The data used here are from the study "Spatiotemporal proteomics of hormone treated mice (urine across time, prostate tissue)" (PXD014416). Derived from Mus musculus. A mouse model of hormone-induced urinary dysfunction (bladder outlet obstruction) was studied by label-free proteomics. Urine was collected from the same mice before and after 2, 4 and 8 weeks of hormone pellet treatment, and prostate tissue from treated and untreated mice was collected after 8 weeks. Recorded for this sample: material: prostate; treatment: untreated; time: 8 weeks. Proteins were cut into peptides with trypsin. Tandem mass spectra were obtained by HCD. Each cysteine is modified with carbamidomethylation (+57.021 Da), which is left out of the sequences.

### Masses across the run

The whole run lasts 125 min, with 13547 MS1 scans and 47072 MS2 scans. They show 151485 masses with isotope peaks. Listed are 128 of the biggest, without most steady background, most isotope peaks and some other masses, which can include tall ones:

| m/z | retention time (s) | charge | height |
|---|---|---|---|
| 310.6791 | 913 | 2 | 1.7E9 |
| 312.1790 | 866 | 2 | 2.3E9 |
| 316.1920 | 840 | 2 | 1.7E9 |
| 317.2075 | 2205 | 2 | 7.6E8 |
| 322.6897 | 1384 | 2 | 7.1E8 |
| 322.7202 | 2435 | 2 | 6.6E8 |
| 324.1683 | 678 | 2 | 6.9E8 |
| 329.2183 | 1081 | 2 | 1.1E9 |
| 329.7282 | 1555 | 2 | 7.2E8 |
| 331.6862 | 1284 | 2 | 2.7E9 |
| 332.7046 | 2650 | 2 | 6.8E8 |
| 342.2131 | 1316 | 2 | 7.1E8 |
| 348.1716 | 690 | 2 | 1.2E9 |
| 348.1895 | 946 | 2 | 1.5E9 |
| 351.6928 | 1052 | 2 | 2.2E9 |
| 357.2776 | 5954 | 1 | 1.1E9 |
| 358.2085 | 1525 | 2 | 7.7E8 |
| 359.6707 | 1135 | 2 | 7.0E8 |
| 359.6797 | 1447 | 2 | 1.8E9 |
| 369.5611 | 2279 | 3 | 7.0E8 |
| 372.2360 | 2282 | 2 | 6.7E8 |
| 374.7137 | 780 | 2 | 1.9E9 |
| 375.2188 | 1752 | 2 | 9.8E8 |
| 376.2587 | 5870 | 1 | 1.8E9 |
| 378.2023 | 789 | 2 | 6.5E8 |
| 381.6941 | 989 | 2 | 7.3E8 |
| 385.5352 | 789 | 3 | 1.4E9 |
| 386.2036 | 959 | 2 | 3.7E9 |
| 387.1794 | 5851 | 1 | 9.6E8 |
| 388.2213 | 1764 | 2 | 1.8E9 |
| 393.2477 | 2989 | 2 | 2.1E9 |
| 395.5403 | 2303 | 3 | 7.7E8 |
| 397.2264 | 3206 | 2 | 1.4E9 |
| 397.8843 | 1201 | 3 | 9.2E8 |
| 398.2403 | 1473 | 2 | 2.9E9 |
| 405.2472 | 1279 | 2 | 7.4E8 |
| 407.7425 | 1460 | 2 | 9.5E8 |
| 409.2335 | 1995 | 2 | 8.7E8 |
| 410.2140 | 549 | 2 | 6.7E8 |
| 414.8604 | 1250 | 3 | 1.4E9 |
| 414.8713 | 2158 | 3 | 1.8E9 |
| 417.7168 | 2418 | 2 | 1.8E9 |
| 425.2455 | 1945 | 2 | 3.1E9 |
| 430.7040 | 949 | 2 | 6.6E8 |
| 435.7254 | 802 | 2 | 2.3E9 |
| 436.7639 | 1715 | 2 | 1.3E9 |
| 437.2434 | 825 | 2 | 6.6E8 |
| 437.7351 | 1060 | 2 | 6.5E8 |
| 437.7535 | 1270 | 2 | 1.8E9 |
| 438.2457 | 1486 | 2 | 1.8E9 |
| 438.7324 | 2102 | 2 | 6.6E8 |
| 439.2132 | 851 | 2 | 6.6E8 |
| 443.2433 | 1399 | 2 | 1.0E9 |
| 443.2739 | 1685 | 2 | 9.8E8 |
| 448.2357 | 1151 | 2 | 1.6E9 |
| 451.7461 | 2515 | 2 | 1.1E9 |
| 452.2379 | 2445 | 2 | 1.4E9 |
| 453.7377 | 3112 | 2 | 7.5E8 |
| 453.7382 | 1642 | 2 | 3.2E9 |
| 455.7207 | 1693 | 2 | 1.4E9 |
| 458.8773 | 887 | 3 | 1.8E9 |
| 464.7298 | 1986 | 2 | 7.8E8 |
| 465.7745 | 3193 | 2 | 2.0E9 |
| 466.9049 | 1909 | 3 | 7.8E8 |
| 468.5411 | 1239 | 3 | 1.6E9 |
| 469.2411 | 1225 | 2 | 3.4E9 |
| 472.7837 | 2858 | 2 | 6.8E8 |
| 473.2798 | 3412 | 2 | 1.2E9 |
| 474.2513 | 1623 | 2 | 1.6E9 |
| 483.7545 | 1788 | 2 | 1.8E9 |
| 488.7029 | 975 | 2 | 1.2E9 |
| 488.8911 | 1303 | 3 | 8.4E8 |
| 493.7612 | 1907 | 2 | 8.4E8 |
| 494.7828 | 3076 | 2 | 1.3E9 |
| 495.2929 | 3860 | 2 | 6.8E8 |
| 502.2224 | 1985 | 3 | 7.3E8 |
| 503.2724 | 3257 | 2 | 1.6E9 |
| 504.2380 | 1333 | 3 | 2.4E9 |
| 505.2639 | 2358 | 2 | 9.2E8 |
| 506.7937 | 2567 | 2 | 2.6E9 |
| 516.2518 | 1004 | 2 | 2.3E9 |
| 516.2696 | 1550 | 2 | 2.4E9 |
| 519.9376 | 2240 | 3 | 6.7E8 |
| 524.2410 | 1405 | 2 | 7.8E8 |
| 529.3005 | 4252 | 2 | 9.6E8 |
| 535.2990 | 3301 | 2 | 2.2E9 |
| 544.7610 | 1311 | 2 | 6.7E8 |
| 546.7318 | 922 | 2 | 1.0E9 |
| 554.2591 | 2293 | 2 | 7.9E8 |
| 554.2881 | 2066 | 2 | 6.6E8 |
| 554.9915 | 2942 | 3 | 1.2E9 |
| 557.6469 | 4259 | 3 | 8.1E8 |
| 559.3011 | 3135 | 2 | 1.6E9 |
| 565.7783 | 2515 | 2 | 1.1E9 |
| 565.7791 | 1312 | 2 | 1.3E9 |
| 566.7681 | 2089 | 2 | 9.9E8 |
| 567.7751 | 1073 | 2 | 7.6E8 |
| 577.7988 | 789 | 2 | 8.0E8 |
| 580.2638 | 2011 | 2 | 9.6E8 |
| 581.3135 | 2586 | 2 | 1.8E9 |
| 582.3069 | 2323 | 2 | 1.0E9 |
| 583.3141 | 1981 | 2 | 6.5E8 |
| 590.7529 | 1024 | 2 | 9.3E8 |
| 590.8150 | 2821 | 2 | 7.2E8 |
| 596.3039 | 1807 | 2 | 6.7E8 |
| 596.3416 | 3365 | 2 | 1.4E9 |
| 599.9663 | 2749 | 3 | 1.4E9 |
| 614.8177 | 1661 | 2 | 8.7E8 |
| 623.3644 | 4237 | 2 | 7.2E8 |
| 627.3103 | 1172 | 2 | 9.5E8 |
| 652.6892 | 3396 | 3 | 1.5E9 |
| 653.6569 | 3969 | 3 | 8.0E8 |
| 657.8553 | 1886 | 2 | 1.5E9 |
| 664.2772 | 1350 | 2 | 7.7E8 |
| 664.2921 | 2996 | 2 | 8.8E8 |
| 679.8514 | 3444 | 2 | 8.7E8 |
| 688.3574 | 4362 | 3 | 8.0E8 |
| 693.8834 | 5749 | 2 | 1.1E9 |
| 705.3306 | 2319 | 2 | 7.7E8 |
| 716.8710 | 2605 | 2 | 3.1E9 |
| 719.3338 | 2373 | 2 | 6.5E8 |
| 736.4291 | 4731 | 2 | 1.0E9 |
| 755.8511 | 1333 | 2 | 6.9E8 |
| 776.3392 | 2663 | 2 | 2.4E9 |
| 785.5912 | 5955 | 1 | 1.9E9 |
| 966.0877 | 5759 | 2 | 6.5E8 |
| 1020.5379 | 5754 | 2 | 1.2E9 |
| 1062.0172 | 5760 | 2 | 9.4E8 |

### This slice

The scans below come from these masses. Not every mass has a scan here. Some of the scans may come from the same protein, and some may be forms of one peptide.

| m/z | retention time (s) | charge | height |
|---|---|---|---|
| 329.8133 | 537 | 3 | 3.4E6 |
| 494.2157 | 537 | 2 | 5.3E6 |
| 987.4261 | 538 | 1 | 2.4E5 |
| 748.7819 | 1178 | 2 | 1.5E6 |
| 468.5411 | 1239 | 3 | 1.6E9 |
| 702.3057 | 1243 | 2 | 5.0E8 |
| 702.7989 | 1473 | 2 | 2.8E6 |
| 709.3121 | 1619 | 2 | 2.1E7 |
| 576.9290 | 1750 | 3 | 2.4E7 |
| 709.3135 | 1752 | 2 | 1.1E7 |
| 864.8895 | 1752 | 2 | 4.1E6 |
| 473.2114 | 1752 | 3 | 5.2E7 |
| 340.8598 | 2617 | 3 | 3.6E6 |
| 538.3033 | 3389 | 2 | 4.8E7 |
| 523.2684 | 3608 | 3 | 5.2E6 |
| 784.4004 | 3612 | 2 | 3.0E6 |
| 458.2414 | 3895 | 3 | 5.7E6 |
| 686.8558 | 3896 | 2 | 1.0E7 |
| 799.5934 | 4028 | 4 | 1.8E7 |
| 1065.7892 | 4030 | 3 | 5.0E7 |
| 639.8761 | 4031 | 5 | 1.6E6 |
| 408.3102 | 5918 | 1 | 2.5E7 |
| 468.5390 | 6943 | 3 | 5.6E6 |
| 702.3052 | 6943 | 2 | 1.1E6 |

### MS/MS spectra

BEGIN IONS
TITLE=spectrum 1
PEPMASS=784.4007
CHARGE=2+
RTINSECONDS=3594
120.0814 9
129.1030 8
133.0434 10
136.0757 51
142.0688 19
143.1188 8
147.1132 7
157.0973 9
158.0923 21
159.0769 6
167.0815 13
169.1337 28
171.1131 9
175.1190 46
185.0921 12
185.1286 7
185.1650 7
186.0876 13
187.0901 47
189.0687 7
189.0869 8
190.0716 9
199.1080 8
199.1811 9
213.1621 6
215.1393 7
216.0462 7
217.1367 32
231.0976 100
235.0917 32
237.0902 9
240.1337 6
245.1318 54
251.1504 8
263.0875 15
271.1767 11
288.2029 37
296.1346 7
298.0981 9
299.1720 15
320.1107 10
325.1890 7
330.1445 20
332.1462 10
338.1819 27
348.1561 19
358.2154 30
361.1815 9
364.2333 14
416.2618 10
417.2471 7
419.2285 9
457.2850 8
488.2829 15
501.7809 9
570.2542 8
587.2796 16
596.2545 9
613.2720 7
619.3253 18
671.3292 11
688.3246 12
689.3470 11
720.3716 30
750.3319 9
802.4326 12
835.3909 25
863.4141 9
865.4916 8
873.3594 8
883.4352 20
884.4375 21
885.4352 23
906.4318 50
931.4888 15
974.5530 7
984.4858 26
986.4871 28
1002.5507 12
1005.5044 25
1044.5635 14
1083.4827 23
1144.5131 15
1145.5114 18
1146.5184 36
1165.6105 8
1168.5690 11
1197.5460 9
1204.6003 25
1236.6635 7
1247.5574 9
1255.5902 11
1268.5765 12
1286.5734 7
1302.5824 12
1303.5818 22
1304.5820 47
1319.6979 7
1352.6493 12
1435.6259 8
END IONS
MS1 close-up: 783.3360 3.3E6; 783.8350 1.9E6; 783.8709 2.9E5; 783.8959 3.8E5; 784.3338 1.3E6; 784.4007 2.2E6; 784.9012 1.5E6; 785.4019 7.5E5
Assignment: ITPSYVAFTPEGER via the M+1 peak (0.90)
Peak labels: y1+ (175.1190) | y3+ (361.1815) | y5+ (587.2796) | y6+ (688.3246) | y7+ (835.3909) | y8+ (906.4318) | y9+ (1005.5044) | y10+ (1168.5690) | y11+ (1255.5902) | y12+ (1352.6493) | b2+ (215.1393) | y1-NH3+ (158.0923) | y5-NH3+ (570.2542) | imm F (120.0814) | imm Y (136.0757)

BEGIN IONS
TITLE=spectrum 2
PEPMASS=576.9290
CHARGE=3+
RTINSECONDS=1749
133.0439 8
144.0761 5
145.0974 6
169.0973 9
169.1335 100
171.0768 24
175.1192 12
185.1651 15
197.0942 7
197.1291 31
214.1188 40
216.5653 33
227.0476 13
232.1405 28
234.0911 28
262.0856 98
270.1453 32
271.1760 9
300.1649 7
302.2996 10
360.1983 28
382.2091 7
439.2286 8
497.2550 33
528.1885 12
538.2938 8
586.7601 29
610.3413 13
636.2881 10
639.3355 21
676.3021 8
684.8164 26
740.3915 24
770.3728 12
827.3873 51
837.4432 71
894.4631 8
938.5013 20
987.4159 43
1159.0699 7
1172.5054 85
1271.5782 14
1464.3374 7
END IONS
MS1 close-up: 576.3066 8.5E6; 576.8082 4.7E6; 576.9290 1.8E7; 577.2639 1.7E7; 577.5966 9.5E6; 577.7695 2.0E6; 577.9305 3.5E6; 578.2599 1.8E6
Assignment: TCVPVGQCGCLHQGR (0.99)
Peak labels: y1+ (175.1192) | y2+ (232.1405) | y3+ (360.1983) | y4+ (497.2550) | y5+ (610.3413) | y6+ (770.3728) | y7+ (827.3873) | y8+ (987.4159) | y10+ (1172.5054) | y10++ (586.7601) | y11+ (1271.5782) | y11++ (636.2881) | y12++ (684.8164) | b2+ (262.0856) | a2+ (234.0911) | internal VP-CO (169.1335) | internal VP (197.1291) | internal PVGQ (382.2091) | imm C(cam) (133.0439)

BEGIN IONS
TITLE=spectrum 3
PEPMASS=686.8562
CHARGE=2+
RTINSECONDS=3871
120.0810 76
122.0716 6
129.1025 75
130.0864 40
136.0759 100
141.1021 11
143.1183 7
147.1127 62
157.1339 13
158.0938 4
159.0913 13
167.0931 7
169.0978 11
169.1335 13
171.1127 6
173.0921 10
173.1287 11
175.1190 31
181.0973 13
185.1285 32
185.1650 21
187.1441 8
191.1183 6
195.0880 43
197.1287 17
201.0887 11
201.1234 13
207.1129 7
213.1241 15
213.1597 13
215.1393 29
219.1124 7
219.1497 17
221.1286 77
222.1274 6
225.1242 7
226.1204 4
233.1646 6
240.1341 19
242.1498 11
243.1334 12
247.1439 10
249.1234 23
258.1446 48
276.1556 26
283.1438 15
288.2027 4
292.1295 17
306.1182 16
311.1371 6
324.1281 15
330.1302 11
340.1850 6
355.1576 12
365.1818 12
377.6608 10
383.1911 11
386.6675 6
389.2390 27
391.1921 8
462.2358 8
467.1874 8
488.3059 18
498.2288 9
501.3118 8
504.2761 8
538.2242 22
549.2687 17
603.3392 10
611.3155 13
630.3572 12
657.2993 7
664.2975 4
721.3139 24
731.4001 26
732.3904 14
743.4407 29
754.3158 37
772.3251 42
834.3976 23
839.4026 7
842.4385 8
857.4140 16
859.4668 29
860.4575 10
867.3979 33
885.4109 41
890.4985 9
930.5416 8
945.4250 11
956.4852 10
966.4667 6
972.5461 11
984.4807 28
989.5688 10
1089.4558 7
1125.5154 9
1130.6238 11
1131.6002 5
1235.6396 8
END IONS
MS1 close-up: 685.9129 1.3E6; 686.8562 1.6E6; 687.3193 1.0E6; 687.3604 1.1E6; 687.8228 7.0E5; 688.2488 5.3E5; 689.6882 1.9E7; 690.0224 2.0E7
Assignment: HGEE[Methyl]AFSIVLEK (0.90)
Peak labels: y1+ (147.1127) | y2+ (276.1556) | y3+ (389.2390) | y4+ (488.3059) | y11+ (1235.6396) | b2+ (195.0880) | b3+ (324.1281) | b4+ (467.1874) | b5+ (538.2242) | b7+ (772.3251) | b7++ (386.6675) | b8+ (885.4109) | b9+ (984.4807) | y1-H2O+ (129.1025) | y1-NH3+ (130.0864) | y2-H2O+ (258.1446) | b3-H2O+ (306.1182) | b7-H2O+ (754.3158) | b7-H2O++ (377.6608) | b8-H2O+ (867.3979) | b9-H2O+ (966.4667) | a2+ (167.0931) | a8+ (857.4140) | a9+ (956.4852) | internal GEE[Methyl] (330.1302) | imm F (120.0810)

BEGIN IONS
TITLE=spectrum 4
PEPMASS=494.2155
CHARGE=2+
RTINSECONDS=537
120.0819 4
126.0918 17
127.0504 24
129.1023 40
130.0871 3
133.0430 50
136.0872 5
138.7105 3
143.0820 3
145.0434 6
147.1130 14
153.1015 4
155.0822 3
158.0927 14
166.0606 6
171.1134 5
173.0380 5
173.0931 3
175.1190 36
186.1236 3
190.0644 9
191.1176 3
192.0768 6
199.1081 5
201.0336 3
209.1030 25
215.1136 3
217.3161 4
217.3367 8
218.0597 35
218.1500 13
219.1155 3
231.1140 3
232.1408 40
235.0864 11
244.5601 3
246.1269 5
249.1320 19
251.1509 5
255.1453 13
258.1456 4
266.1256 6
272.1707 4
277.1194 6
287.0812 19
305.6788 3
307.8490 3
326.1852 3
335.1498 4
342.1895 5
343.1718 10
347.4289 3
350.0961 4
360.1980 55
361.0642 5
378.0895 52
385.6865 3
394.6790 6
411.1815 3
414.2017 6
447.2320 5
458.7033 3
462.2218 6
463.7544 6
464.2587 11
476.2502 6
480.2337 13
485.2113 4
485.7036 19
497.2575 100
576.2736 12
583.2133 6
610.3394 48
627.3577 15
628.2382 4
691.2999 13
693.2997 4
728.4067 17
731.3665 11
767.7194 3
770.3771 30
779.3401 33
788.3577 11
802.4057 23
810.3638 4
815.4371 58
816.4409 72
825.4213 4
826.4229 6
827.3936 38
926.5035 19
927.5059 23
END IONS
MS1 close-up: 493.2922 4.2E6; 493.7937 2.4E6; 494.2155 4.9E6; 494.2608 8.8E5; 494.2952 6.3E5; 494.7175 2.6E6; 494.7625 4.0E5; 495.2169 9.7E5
Compared with scan 2, the neutral mass is about 741.35 Da lighter. Shared peaks include scan 2's y1+, y2+, y3+, y4+, y5+, y6+ and y7+.
Assignment: CGCLHQGR (0.99)
Peak labels: y1+ (175.1190) | y2+ (232.1408) | y3+ (360.1980) | y4+ (497.2575) | y4++ (249.1320) | y5+ (610.3394) | y5++ (305.6788) | y6+ (770.3771) | y6++ (385.6865) | y7+ (827.3936) | y7++ (414.2017) | b2+ (218.0597) | b3+ (378.0895) | b5+ (628.2382) | y1-NH3+ (158.0927) | y2-NH3+ (215.1136) | y3-H2O+ (342.1895) | y3-NH3+ (343.1718) | y4-NH3+ (480.2337) | y7-NH3+ (810.3638) | a1+ (133.0430) | a2+ (190.0644) | a3+ (350.0961) | p-H2O++ (485.2113) | p-NH3++ (485.7036) | internal LH (251.1509) | internal HQ (266.1256) | internal CLH (411.1815)

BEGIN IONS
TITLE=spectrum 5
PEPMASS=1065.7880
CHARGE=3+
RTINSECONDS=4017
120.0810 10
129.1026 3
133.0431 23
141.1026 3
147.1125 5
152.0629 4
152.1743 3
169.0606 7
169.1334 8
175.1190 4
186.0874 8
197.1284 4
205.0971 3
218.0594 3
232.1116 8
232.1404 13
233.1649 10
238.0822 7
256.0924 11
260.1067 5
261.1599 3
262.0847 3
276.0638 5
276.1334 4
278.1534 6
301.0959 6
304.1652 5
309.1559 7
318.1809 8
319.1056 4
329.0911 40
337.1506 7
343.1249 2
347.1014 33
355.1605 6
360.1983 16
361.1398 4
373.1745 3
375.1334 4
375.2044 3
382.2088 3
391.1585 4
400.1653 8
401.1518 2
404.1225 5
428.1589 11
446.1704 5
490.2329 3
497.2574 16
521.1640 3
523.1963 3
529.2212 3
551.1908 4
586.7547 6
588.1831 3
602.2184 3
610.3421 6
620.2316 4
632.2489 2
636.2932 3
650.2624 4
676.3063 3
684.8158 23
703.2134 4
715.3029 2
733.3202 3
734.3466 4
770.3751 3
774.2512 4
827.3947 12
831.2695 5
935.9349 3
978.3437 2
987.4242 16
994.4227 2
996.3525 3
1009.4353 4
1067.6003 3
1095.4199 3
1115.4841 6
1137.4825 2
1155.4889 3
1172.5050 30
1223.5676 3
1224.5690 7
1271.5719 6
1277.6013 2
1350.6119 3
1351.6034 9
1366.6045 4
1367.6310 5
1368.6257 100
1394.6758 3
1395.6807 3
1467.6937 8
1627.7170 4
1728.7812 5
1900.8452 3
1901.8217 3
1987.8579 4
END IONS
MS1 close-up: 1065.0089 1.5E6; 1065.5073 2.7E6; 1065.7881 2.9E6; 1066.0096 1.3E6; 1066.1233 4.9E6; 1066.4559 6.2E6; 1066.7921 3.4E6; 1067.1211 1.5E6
Against scan 2, the neutral mass is about 1466.58 Da heavier. Recurring here: that scan's y6+, y7+, y8+, y10+, y10++, y11+, y11++ and y12++.
Assignment: EGCVCDAGFVLSGDTCVPVGQCGCLHQGR (0.99)
Peak labels: y1+ (175.1190) | y2+ (232.1404) | y3+ (360.1983) | y4+ (497.2574) | y5+ (610.3421) | y6+ (770.3751) | y7+ (827.3947) | y8+ (987.4242) | y9+ (1115.4841) | y10+ (1172.5050) | y10++ (586.7547) | y11+ (1271.5719) | y11++ (636.2932) | y12+ (1368.6257) | y12++ (684.8158) | y13+ (1467.6937) | y13++ (734.3466) | y14+ (1627.7170) | y15+ (1728.7812) | y18+ (1987.8579) | y18++ (994.4227) | b3+ (347.1014) | b4+ (446.1704) | b9+ (996.3525) | b10+ (1095.4199) | y12-NH3+ (1351.6034) | y12-NH3++ (676.3063) | y25-H2O++ (1366.6045) | b2-H2O+ (169.0606) | b3-H2O+ (329.0911) | b4-H2O+ (428.1589) | b6-H2O+ (703.2134) | b7-H2O+ (774.2512) | b8-H2O+ (831.2695) | b9-H2O+ (978.3437) | a3+ (319.1056) | internal VP-CO (169.1334) | internal GQ (186.0874) | internal VP (197.1284) | internal GF (205.0971) | internal GC (218.0594) | internal CV-CO (232.1116) | internal CV (260.1067) | internal TC (262.0847) | internal CD (276.0638) | internal AGF (276.1334) | internal GFV (304.1652) | internal LSGD (373.1745) | internal VCD (375.1334) | internal AGFV (375.2044) | internal PVGQ (382.2088) | internal DAGF (391.1585) | internal CDAG (404.1225) | imm F (120.0810) | imm C(cam) (133.0431)

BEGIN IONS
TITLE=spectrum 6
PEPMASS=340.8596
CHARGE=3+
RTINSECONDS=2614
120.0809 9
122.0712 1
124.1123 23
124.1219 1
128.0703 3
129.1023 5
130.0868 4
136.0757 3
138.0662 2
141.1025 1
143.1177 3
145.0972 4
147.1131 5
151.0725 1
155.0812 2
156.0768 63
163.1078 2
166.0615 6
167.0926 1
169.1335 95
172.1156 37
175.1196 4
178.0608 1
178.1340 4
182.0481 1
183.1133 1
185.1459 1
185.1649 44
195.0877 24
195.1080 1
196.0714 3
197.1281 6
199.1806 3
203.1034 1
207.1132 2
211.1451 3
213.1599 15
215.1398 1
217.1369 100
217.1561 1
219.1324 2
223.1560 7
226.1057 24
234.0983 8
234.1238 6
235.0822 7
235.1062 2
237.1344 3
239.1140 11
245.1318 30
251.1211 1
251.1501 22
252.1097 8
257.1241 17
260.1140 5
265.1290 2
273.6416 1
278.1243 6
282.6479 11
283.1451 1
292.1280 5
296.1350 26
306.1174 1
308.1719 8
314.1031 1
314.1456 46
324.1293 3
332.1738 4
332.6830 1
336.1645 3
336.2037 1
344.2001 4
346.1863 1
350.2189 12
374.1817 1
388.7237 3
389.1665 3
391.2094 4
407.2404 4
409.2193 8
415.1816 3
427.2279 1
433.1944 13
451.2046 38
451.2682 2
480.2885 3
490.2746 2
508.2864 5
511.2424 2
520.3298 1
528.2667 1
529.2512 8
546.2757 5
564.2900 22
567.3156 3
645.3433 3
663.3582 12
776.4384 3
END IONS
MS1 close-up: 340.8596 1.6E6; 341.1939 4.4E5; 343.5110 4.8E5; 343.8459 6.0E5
Assignment: LMLVLHGTH (0.99)
Peak labels: y1+ (156.0768) | y2+ (257.1241) | y3+ (314.1456) | y4+ (451.2046) | y4++ (226.1057) | y5+ (564.2900) | y5++ (282.6479) | y6+ (663.3582) | y7+ (776.4384) | y7++ (388.7237) | b2+ (245.1318) | y1-H2O+ (138.0662) | y2-H2O+ (239.1140) | y3-H2O+ (296.1350) | y4-H2O+ (433.1944) | y5-H2O+ (546.2757) | y5-H2O++ (273.6416) | y6-H2O+ (645.3433) | a2+ (217.1369) | internal HG-CO (167.0926) | internal LV-CO (185.1649) | internal HG (195.0877) | internal LV (213.1599) | internal LH-CO (223.1560) | internal LH (251.1501) | internal LHG (308.1719) | internal MLV (344.2001) | internal VLH (350.2189) | internal VLHG (407.2404) | internal LHGT (409.2193)

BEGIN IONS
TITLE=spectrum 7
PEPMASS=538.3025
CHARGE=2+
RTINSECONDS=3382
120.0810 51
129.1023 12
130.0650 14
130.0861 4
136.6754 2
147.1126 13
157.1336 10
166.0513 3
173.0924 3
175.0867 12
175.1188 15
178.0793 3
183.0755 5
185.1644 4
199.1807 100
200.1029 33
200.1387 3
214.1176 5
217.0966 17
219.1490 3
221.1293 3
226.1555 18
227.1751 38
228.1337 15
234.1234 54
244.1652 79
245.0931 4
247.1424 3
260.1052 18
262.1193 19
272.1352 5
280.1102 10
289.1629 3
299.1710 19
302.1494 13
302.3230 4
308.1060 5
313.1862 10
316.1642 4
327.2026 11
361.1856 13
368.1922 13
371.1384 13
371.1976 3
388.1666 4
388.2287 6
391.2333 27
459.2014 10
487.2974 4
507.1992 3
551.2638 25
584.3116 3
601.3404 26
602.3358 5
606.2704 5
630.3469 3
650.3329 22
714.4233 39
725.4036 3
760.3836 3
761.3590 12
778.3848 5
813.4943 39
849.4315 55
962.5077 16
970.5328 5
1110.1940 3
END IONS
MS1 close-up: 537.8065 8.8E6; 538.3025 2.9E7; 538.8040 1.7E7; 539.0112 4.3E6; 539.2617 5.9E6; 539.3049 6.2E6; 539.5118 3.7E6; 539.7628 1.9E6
Assignment: ILAQVCFPK (0.99)
Peak labels: y1+ (147.1126) | y2+ (244.1652) | y3+ (391.2333) | y4+ (551.2638) | y5+ (650.3329) | y6+ (778.3848) | y7+ (849.4315) | y8+ (962.5077) | b2+ (227.1751) | y1-H2O+ (129.1023) | y1-NH3+ (130.0861) | y2-H2O+ (226.1555) | y6-NH3+ (761.3590) | a2+ (199.1807) | internal AQ (200.1029) | internal QV-CO (200.1387) | internal QV (228.1337) | internal VC (260.1052) | internal CF-CO (280.1102) | internal AQV (299.1710) | internal CF (308.1060) | internal LAQ (313.1862) | internal QVC (388.1666) | internal AQVC (459.2014) | imm F (120.0810)

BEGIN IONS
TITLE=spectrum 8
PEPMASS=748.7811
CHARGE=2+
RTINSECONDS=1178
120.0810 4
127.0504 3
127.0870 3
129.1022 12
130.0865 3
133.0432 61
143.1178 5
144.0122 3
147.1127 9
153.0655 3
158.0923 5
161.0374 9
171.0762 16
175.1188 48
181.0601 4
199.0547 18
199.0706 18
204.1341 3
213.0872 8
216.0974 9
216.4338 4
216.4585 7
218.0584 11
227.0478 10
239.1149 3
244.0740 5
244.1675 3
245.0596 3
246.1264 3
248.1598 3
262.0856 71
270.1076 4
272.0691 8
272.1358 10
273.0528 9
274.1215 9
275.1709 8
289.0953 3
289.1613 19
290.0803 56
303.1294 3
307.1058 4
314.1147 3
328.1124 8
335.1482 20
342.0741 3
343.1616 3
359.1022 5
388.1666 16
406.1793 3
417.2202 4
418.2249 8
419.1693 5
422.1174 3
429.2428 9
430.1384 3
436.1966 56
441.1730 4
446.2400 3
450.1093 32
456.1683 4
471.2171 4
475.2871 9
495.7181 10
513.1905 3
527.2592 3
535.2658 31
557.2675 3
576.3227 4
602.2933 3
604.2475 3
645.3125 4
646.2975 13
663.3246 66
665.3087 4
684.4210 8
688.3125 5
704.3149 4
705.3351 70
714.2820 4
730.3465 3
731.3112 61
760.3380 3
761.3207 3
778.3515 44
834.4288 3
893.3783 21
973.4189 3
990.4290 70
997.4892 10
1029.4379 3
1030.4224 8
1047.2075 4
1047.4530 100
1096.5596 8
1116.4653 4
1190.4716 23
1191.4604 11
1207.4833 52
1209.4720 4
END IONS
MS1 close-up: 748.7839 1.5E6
Assignment: CECGPDDQVTCR (0.99)
Peak labels: y1+ (175.1188) | y2+ (335.1482) | y3+ (436.1966) | y4+ (535.2658) | y5+ (663.3246) | y6+ (778.3515) | y7+ (893.3783) | y8+ (990.4290) | y8++ (495.7181) | y9+ (1047.4530) | y10+ (1207.4833) | y10++ (604.2475) | b2+ (290.0803) | b3+ (450.1093) | y1-NH3+ (158.0923) | y3-NH3+ (419.1693) | y5-H2O+ (645.3125) | y5-NH3+ (646.2975) | y6-H2O+ (760.3380) | y6-NH3+ (761.3207) | y9-H2O+ (1029.4379) | y9-NH3+ (1030.4224) | b2-H2O+ (272.0691) | a1+ (133.0432) | a2+ (262.0856) | a3+ (422.1174) | internal PD (213.0872) | internal CG (218.0584) | internal GPD (270.1076) | internal PDD (328.1124) | internal DQV (343.1616) | internal CGPD (430.1384)

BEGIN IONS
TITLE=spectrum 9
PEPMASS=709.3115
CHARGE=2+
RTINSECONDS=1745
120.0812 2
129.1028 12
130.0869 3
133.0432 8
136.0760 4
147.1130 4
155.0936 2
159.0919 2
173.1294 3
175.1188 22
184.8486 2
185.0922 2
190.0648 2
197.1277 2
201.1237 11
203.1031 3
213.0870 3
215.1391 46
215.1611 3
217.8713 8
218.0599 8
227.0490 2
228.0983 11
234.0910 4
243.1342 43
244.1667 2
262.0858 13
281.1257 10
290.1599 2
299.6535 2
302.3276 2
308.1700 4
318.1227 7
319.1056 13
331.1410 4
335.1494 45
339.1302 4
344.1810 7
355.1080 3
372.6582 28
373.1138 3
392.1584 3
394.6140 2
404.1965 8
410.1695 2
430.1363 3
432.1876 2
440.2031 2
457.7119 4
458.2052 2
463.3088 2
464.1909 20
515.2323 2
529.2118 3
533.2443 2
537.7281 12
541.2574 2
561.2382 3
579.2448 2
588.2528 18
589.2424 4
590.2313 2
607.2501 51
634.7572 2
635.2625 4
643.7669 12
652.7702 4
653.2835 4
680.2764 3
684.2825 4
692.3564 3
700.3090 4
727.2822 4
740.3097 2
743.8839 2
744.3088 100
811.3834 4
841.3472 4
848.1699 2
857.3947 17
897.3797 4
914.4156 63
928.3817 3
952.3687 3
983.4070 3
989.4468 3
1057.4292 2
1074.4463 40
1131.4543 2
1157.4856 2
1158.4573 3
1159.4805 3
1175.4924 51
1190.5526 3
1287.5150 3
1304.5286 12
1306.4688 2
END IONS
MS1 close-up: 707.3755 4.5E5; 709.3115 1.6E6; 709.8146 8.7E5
Assignment: IETCGIHE[Methyl]ECR (0.90)
Peak labels: y1+ (175.1188) | y2+ (335.1494) | y3+ (464.1909) | y4+ (607.2501) | y5+ (744.3088) | y5++ (372.6582) | y6+ (857.3947) | y7+ (914.4156) | y7++ (457.7119) | y8+ (1074.4463) | y8++ (537.7281) | y9+ (1175.4924) | y9++ (588.2528) | y10+ (1304.5286) | y10++ (652.7702) | b2+ (243.1342) | b3+ (344.1810) | b5+ (561.2382) | b7+ (811.3834) | y2-NH3+ (318.1227) | y4-H2O+ (589.2424) | y5-NH3+ (727.2822) | y7-NH3+ (897.3797) | y8-NH3+ (1057.4292) | y8-NH3++ (529.2118) | y9-H2O+ (1157.4856) | y9-NH3+ (1158.4573) | y9-H2O++ (579.2448) | y10-NH3+ (1287.5150) | y10-H2O++ (643.7669) | a2+ (215.1391) | p-H2O++ (700.3090) | internal CG-CO (190.0648) | internal CG (218.0599) | internal TC-CO (234.0910) | internal TC (262.0858) | internal HE[Methyl] (281.1257) | internal GIH (308.1700) | internal TCG (319.1056) | internal CGI (331.1410) | internal HE[Methyl]E-H2O (392.1584) | internal HE[Methyl]E (410.1695) | internal TCGI (432.1876) | imm C(cam) (133.0432)

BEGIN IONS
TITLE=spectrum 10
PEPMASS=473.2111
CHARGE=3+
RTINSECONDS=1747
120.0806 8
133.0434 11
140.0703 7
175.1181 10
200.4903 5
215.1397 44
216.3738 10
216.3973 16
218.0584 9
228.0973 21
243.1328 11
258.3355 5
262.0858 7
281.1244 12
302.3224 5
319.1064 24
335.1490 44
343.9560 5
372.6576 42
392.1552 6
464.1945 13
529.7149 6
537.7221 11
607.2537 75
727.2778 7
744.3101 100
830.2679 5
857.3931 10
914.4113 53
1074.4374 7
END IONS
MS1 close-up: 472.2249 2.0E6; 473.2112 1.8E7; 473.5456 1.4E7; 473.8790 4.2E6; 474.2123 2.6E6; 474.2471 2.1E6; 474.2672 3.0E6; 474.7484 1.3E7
Same neutral mass as scan 9, at another charge and at about the same time. Recurring here: that scan's y3+, y4+, y5+, y5++, y6+, y7+, y8+ and y8++.
Assignment: IETCGIHE[Methyl]ECR (0.85); something unlisted (0.15)
Peak labels: y1+ (175.1181) | y2+ (335.1490) | y3+ (464.1945) | y4+ (607.2537) | y5+ (744.3101) | y5++ (372.6576) | y6+ (857.3931) | y7+ (914.4113) | y8+ (1074.4374) | y8++ (537.7221) | b2+ (243.1328) | y5-NH3+ (727.2778) | a2+ (215.1397) | internal CG (218.0584) | internal TC (262.0858) | internal HE[Methyl] (281.1244) | internal TCG (319.1064) | imm C(cam) (133.0434)

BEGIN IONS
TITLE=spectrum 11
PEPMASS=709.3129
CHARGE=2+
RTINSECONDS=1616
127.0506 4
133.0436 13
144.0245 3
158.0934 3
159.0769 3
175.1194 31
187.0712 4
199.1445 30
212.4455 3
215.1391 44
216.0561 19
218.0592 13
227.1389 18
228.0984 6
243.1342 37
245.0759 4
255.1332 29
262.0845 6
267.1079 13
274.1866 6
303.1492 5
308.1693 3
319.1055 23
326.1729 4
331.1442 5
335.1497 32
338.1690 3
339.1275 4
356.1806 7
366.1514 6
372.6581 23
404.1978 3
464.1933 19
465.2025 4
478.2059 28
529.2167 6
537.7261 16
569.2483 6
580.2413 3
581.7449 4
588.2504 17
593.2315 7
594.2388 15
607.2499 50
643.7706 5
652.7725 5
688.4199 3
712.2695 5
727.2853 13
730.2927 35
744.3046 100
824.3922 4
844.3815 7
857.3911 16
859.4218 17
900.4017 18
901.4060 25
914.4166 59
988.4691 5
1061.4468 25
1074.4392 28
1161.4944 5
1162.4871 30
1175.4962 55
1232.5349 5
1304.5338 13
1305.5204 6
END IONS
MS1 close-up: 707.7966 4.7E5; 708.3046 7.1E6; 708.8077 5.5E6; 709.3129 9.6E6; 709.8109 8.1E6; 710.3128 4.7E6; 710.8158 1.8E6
Assignment: IETCGIHE[Methyl]ECR (0.45); IETCGIHEE[Methyl]CR (0.45)
The doubt is over which residue is modified.
Peak labels (best match): y1+ (175.1194) | y2+ (335.1497) | y3+ (464.1933) | y4+ (607.2499) | y5+ (744.3046) | y5++ (372.6581) | y6+ (857.3911) | y7+ (914.4166) | y8+ (1074.4392) | y8++ (537.7261) | y9+ (1175.4962) | y9++ (588.2504) | y10+ (1304.5338) | y10++ (652.7725) | b2+ (243.1342) | y1-NH3+ (158.0934) | y5-NH3+ (727.2853) | y8-NH3++ (529.2167) | y10-H2O++ (643.7706) | b3-H2O+ (326.1729) | a2+ (215.1391) | internal CG (218.0592) | internal TC (262.0845) | internal GIH (308.1693) | internal TCG (319.1055) | internal CGI (331.1442) | imm C(cam) (133.0436)

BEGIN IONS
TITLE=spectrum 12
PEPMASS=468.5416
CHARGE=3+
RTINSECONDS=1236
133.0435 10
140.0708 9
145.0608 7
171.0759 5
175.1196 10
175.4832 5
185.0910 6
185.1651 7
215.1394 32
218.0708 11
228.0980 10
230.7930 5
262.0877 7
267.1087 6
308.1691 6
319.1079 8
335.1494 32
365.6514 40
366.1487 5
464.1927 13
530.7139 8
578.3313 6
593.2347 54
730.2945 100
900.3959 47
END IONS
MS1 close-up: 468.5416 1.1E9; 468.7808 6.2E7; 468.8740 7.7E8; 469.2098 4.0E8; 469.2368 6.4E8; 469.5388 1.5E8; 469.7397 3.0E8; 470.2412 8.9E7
Relative to scan 9, the neutral mass is about 14.01 Da lighter. Shared peaks include scan 9's y1+, y2+ and y3+. Moved by the same mass, divided by the ion's charge: scan 9's y4+ to 593.2347, y5+ to 730.2945, y5++ to 365.6514, y7+ to 900.3959, y8++ to 530.7139.
Assignment: IETCGIHEECR (0.98)
Peak labels: y1+ (175.1196) | y2+ (335.1494) | y3+ (464.1927) | y4+ (593.2347) | y5+ (730.2945) | y5++ (365.6514) | y7+ (900.3959) | y8++ (530.7139) | a2+ (215.1394) | internal TC (262.0877) | internal HE (267.1087) | internal GIH (308.1691) | internal TCG (319.1079) | imm C(cam) (133.0435)

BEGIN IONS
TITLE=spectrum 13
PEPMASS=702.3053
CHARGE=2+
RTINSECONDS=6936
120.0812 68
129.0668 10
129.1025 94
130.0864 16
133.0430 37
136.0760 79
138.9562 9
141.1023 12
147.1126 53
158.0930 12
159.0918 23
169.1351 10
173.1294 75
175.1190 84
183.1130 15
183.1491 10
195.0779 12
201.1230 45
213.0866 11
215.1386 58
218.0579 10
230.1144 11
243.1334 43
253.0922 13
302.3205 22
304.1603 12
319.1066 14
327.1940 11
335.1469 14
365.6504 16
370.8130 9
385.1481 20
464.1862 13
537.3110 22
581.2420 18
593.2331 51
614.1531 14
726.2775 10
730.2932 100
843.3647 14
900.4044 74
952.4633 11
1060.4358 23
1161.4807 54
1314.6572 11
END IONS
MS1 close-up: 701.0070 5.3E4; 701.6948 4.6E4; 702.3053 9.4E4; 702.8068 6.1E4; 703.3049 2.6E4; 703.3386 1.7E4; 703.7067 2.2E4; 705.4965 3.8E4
The same neutral mass as scan 12, at another charge, but 95 min later. Recurring here: that scan's y1+, y2+, y3+, y4+, y5+, y5++ and y7+.
Assignment: IETCGIHEECR (0.99)
Peak labels: y1+ (175.1190) | y2+ (335.1469) | y3+ (464.1862) | y4+ (593.2331) | y5+ (730.2932) | y5++ (365.6504) | y6+ (843.3647) | y7+ (900.4044) | y8+ (1060.4358) | y9+ (1161.4807) | y9++ (581.2420) | b2+ (243.1334) | y1-NH3+ (158.0930) | a2+ (215.1386) | internal CG (218.0579) | internal TCG (319.1066) | imm C(cam) (133.0430)

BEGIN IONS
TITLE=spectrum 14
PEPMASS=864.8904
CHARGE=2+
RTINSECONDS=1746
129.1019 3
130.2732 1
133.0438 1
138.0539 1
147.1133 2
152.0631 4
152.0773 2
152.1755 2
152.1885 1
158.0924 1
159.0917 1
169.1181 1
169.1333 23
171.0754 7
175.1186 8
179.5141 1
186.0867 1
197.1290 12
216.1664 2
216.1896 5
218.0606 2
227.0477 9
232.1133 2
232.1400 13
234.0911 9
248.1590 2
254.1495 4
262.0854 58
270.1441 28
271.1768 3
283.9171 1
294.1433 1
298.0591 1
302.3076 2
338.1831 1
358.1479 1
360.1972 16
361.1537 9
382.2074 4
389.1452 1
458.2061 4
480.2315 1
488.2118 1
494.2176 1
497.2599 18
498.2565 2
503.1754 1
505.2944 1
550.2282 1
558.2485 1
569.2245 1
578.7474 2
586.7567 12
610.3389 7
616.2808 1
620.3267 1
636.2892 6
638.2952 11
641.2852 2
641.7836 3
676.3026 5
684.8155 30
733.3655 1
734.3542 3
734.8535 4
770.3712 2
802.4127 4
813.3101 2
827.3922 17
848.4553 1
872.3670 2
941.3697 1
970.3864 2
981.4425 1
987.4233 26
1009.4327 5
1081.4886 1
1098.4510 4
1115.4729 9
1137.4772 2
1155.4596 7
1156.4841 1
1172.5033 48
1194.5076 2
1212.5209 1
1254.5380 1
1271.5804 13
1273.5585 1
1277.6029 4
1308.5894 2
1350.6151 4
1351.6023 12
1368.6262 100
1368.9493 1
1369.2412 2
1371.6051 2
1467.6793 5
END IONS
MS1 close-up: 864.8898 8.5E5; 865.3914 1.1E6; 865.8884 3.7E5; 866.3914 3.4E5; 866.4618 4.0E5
Same neutral mass as scan 2, at another charge and at about the same time. The peaks in common include that scan's y6+, y7+, y8+, y10+, y10++, y11+, y11++ and y12++.
Assignment: TCVPVGQCGCLHQGR (0.99)
Peak labels: y1+ (175.1186) | y2+ (232.1400) | y3+ (360.1972) | y4+ (497.2599) | y5+ (610.3389) | y6+ (770.3712) | y7+ (827.3922) | y8+ (987.4233) | y8++ (494.2176) | y9+ (1115.4729) | y9++ (558.2485) | y10+ (1172.5033) | y10++ (586.7567) | y11+ (1271.5804) | y11++ (636.2892) | y12+ (1368.6262) | y12++ (684.8155) | y13+ (1467.6793) | y13++ (734.3542) | b2+ (262.0854) | b3+ (361.1537) | b4+ (458.2061) | y1-NH3+ (158.0924) | y4-NH3+ (480.2315) | y9-NH3+ (1098.4510) | y11-NH3+ (1254.5380) | y12-NH3+ (1351.6023) | y12-NH3++ (676.3026) | a2+ (234.0911) | internal VP-CO (169.1333) | internal GQ (186.0867) | internal VP (197.1290) | internal CG (218.0606) | internal PVG (254.1495) | internal PVGQ (382.2074) | imm C(cam) (133.0438) | y13++ 13C (734.8535)

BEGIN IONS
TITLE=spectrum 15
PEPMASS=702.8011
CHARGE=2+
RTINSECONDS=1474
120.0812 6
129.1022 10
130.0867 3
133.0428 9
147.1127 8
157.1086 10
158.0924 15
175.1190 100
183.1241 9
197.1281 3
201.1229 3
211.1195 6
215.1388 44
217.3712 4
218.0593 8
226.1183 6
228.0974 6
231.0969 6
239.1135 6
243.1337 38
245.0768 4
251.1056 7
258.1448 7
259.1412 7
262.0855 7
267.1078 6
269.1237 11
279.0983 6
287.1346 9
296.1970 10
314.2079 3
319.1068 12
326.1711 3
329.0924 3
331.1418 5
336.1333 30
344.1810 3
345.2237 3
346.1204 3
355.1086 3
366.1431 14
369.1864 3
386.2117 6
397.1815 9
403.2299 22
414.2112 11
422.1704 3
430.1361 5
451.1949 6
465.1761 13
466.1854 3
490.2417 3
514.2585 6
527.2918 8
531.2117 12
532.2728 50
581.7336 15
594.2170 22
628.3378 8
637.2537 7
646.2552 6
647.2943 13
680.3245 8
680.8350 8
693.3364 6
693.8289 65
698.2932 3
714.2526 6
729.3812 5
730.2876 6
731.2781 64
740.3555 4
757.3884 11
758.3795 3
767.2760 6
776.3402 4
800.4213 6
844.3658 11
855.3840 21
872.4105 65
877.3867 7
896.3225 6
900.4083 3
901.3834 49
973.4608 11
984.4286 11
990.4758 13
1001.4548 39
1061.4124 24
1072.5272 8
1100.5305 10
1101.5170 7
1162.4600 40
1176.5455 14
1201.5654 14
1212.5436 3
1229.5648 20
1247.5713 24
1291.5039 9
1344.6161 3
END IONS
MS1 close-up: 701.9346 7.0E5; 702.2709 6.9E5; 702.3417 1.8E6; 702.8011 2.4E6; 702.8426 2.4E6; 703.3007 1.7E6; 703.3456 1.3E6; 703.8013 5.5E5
Assignment: no confident match

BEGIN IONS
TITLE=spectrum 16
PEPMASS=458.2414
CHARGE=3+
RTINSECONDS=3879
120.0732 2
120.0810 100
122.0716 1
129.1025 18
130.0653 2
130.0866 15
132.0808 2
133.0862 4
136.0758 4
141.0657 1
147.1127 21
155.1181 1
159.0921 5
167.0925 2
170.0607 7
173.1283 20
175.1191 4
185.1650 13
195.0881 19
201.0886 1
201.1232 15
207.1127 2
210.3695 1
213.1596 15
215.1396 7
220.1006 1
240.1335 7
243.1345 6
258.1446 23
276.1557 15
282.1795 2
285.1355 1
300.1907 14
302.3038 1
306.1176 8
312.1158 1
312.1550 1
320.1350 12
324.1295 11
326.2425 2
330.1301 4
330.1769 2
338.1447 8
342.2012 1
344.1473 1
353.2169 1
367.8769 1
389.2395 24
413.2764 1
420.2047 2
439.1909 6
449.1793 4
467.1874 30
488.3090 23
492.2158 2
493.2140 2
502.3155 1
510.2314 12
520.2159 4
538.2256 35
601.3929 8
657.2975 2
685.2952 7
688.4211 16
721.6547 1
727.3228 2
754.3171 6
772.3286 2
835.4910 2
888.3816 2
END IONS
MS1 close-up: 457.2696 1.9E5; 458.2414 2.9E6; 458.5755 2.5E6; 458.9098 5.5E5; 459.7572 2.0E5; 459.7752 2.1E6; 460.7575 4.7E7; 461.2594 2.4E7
Same neutral mass as scan 3, at another charge and at about the same time. A modification may sit on another residue here, which would move the fragments between the two sites. The peaks in common include scan 3's b2+, b4+, b5+, b7+, y1+, y2+, y3+ and y4+.
Assignment: HGE[Methyl]EAFSIVLEK (0.55); HGEE[Methyl]AFSIVLEK (0.35)
The doubt is over which residue is modified.
Peak labels (best match): y1+ (147.1127) | y2+ (276.1557) | y3+ (389.2395) | y4+ (488.3090) | y5+ (601.3929) | y6+ (688.4211) | y7+ (835.4910) | b2+ (195.0881) | b3+ (338.1447) | b4+ (467.1874) | b5+ (538.2256) | b6+ (685.2952) | b7+ (772.3286) | y1-H2O+ (129.1025) | y1-NH3+ (130.0866) | y2-H2O+ (258.1446) | b3-H2O+ (320.1350) | b4-H2O+ (449.1793) | b5-H2O+ (520.2159) | b7-H2O+ (754.3171) | a2+ (167.0925) | a4+ (439.1909) | a5+ (510.2314) | a6+ (657.2975) | internal SI-CO (173.1283) | internal IV-CO (185.1650) | internal GE[Methyl] (201.0886) | internal SI (201.1232) | internal IV (213.1596) | internal LE-CO (215.1396) | internal LE (243.1345) | internal SIV-H2O (282.1795) | internal SIV (300.1907) | internal IVL (326.2425) | internal GE[Methyl]E (330.1301) | internal VLE (342.2012) | internal E[Methyl]EA (344.1473) | internal SIVL (413.2764) | imm F (120.0810)

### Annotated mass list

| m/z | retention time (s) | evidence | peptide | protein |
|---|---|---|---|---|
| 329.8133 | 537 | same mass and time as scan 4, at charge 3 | CGCLHQGR | Fcgbpl1 |
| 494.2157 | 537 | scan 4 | CGCLHQGR | Fcgbpl1 |
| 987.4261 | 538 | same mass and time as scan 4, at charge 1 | CGCLHQGR | Fcgbpl1 |
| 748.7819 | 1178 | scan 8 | CECGPDDQVTCR | Fcgbpl1 |
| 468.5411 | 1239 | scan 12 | IETCGIHEECR | Fcgbpl1 |
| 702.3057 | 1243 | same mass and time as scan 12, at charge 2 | IETCGIHEECR | Fcgbpl1 |
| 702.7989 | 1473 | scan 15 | not assigned | - |
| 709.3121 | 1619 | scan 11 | IETCGIHE[Methyl]ECR (site uncertain) | Fcgbpl1 |
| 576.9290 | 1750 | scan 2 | TCVPVGQCGCLHQGR | Fcgbpl1 |
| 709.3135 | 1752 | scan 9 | IETCGIHE[Methyl]ECR | Fcgbpl1 |
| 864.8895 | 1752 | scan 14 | TCVPVGQCGCLHQGR | Fcgbpl1 |
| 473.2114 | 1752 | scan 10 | IETCGIHE[Methyl]ECR | Fcgbpl1 |
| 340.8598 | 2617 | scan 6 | LMLVLHGTH | Fcgbpl1 |
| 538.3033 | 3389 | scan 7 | ILAQVCFPK | Fcgbpl1 |
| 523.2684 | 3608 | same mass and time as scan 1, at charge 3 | ITPSYVAFTPEGER via the M+1 peak | Hspa5 |
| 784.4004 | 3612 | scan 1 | ITPSYVAFTPEGER via the M+1 peak | Hspa5 |
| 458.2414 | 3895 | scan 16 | HGE[Methyl]EAFSIVLEK (site uncertain) | Fcgbpl1 |
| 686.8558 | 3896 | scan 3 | HGEE[Methyl]AFSIVLEK | Fcgbpl1 |
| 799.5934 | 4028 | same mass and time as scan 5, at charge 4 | EGCVCDAGFVLSGDTCVPVGQCGCLHQGR | Fcgbpl1 |
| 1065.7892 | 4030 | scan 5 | EGCVCDAGFVLSGDTCVPVGQCGCLHQGR | Fcgbpl1 |
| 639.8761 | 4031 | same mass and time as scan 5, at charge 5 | EGCVCDAGFVLSGDTCVPVGQCGCLHQGR | Fcgbpl1 |
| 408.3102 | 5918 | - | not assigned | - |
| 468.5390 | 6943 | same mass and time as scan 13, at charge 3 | IETCGIHEECR | Fcgbpl1 |
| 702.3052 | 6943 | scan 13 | IETCGIHEECR | Fcgbpl1 |

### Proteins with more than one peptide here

- Scans 2, 3, 4, 5, 6, 7, 8, 9, 10, 11, 12, 13, 14 and 16: 8 peptides of Mucin-2 (Fcgbpl1, E9PVG8). These scans cover residues 1948-1976, 1994-2016, 2031-2039 and 2057-2077 of its 2581 residues.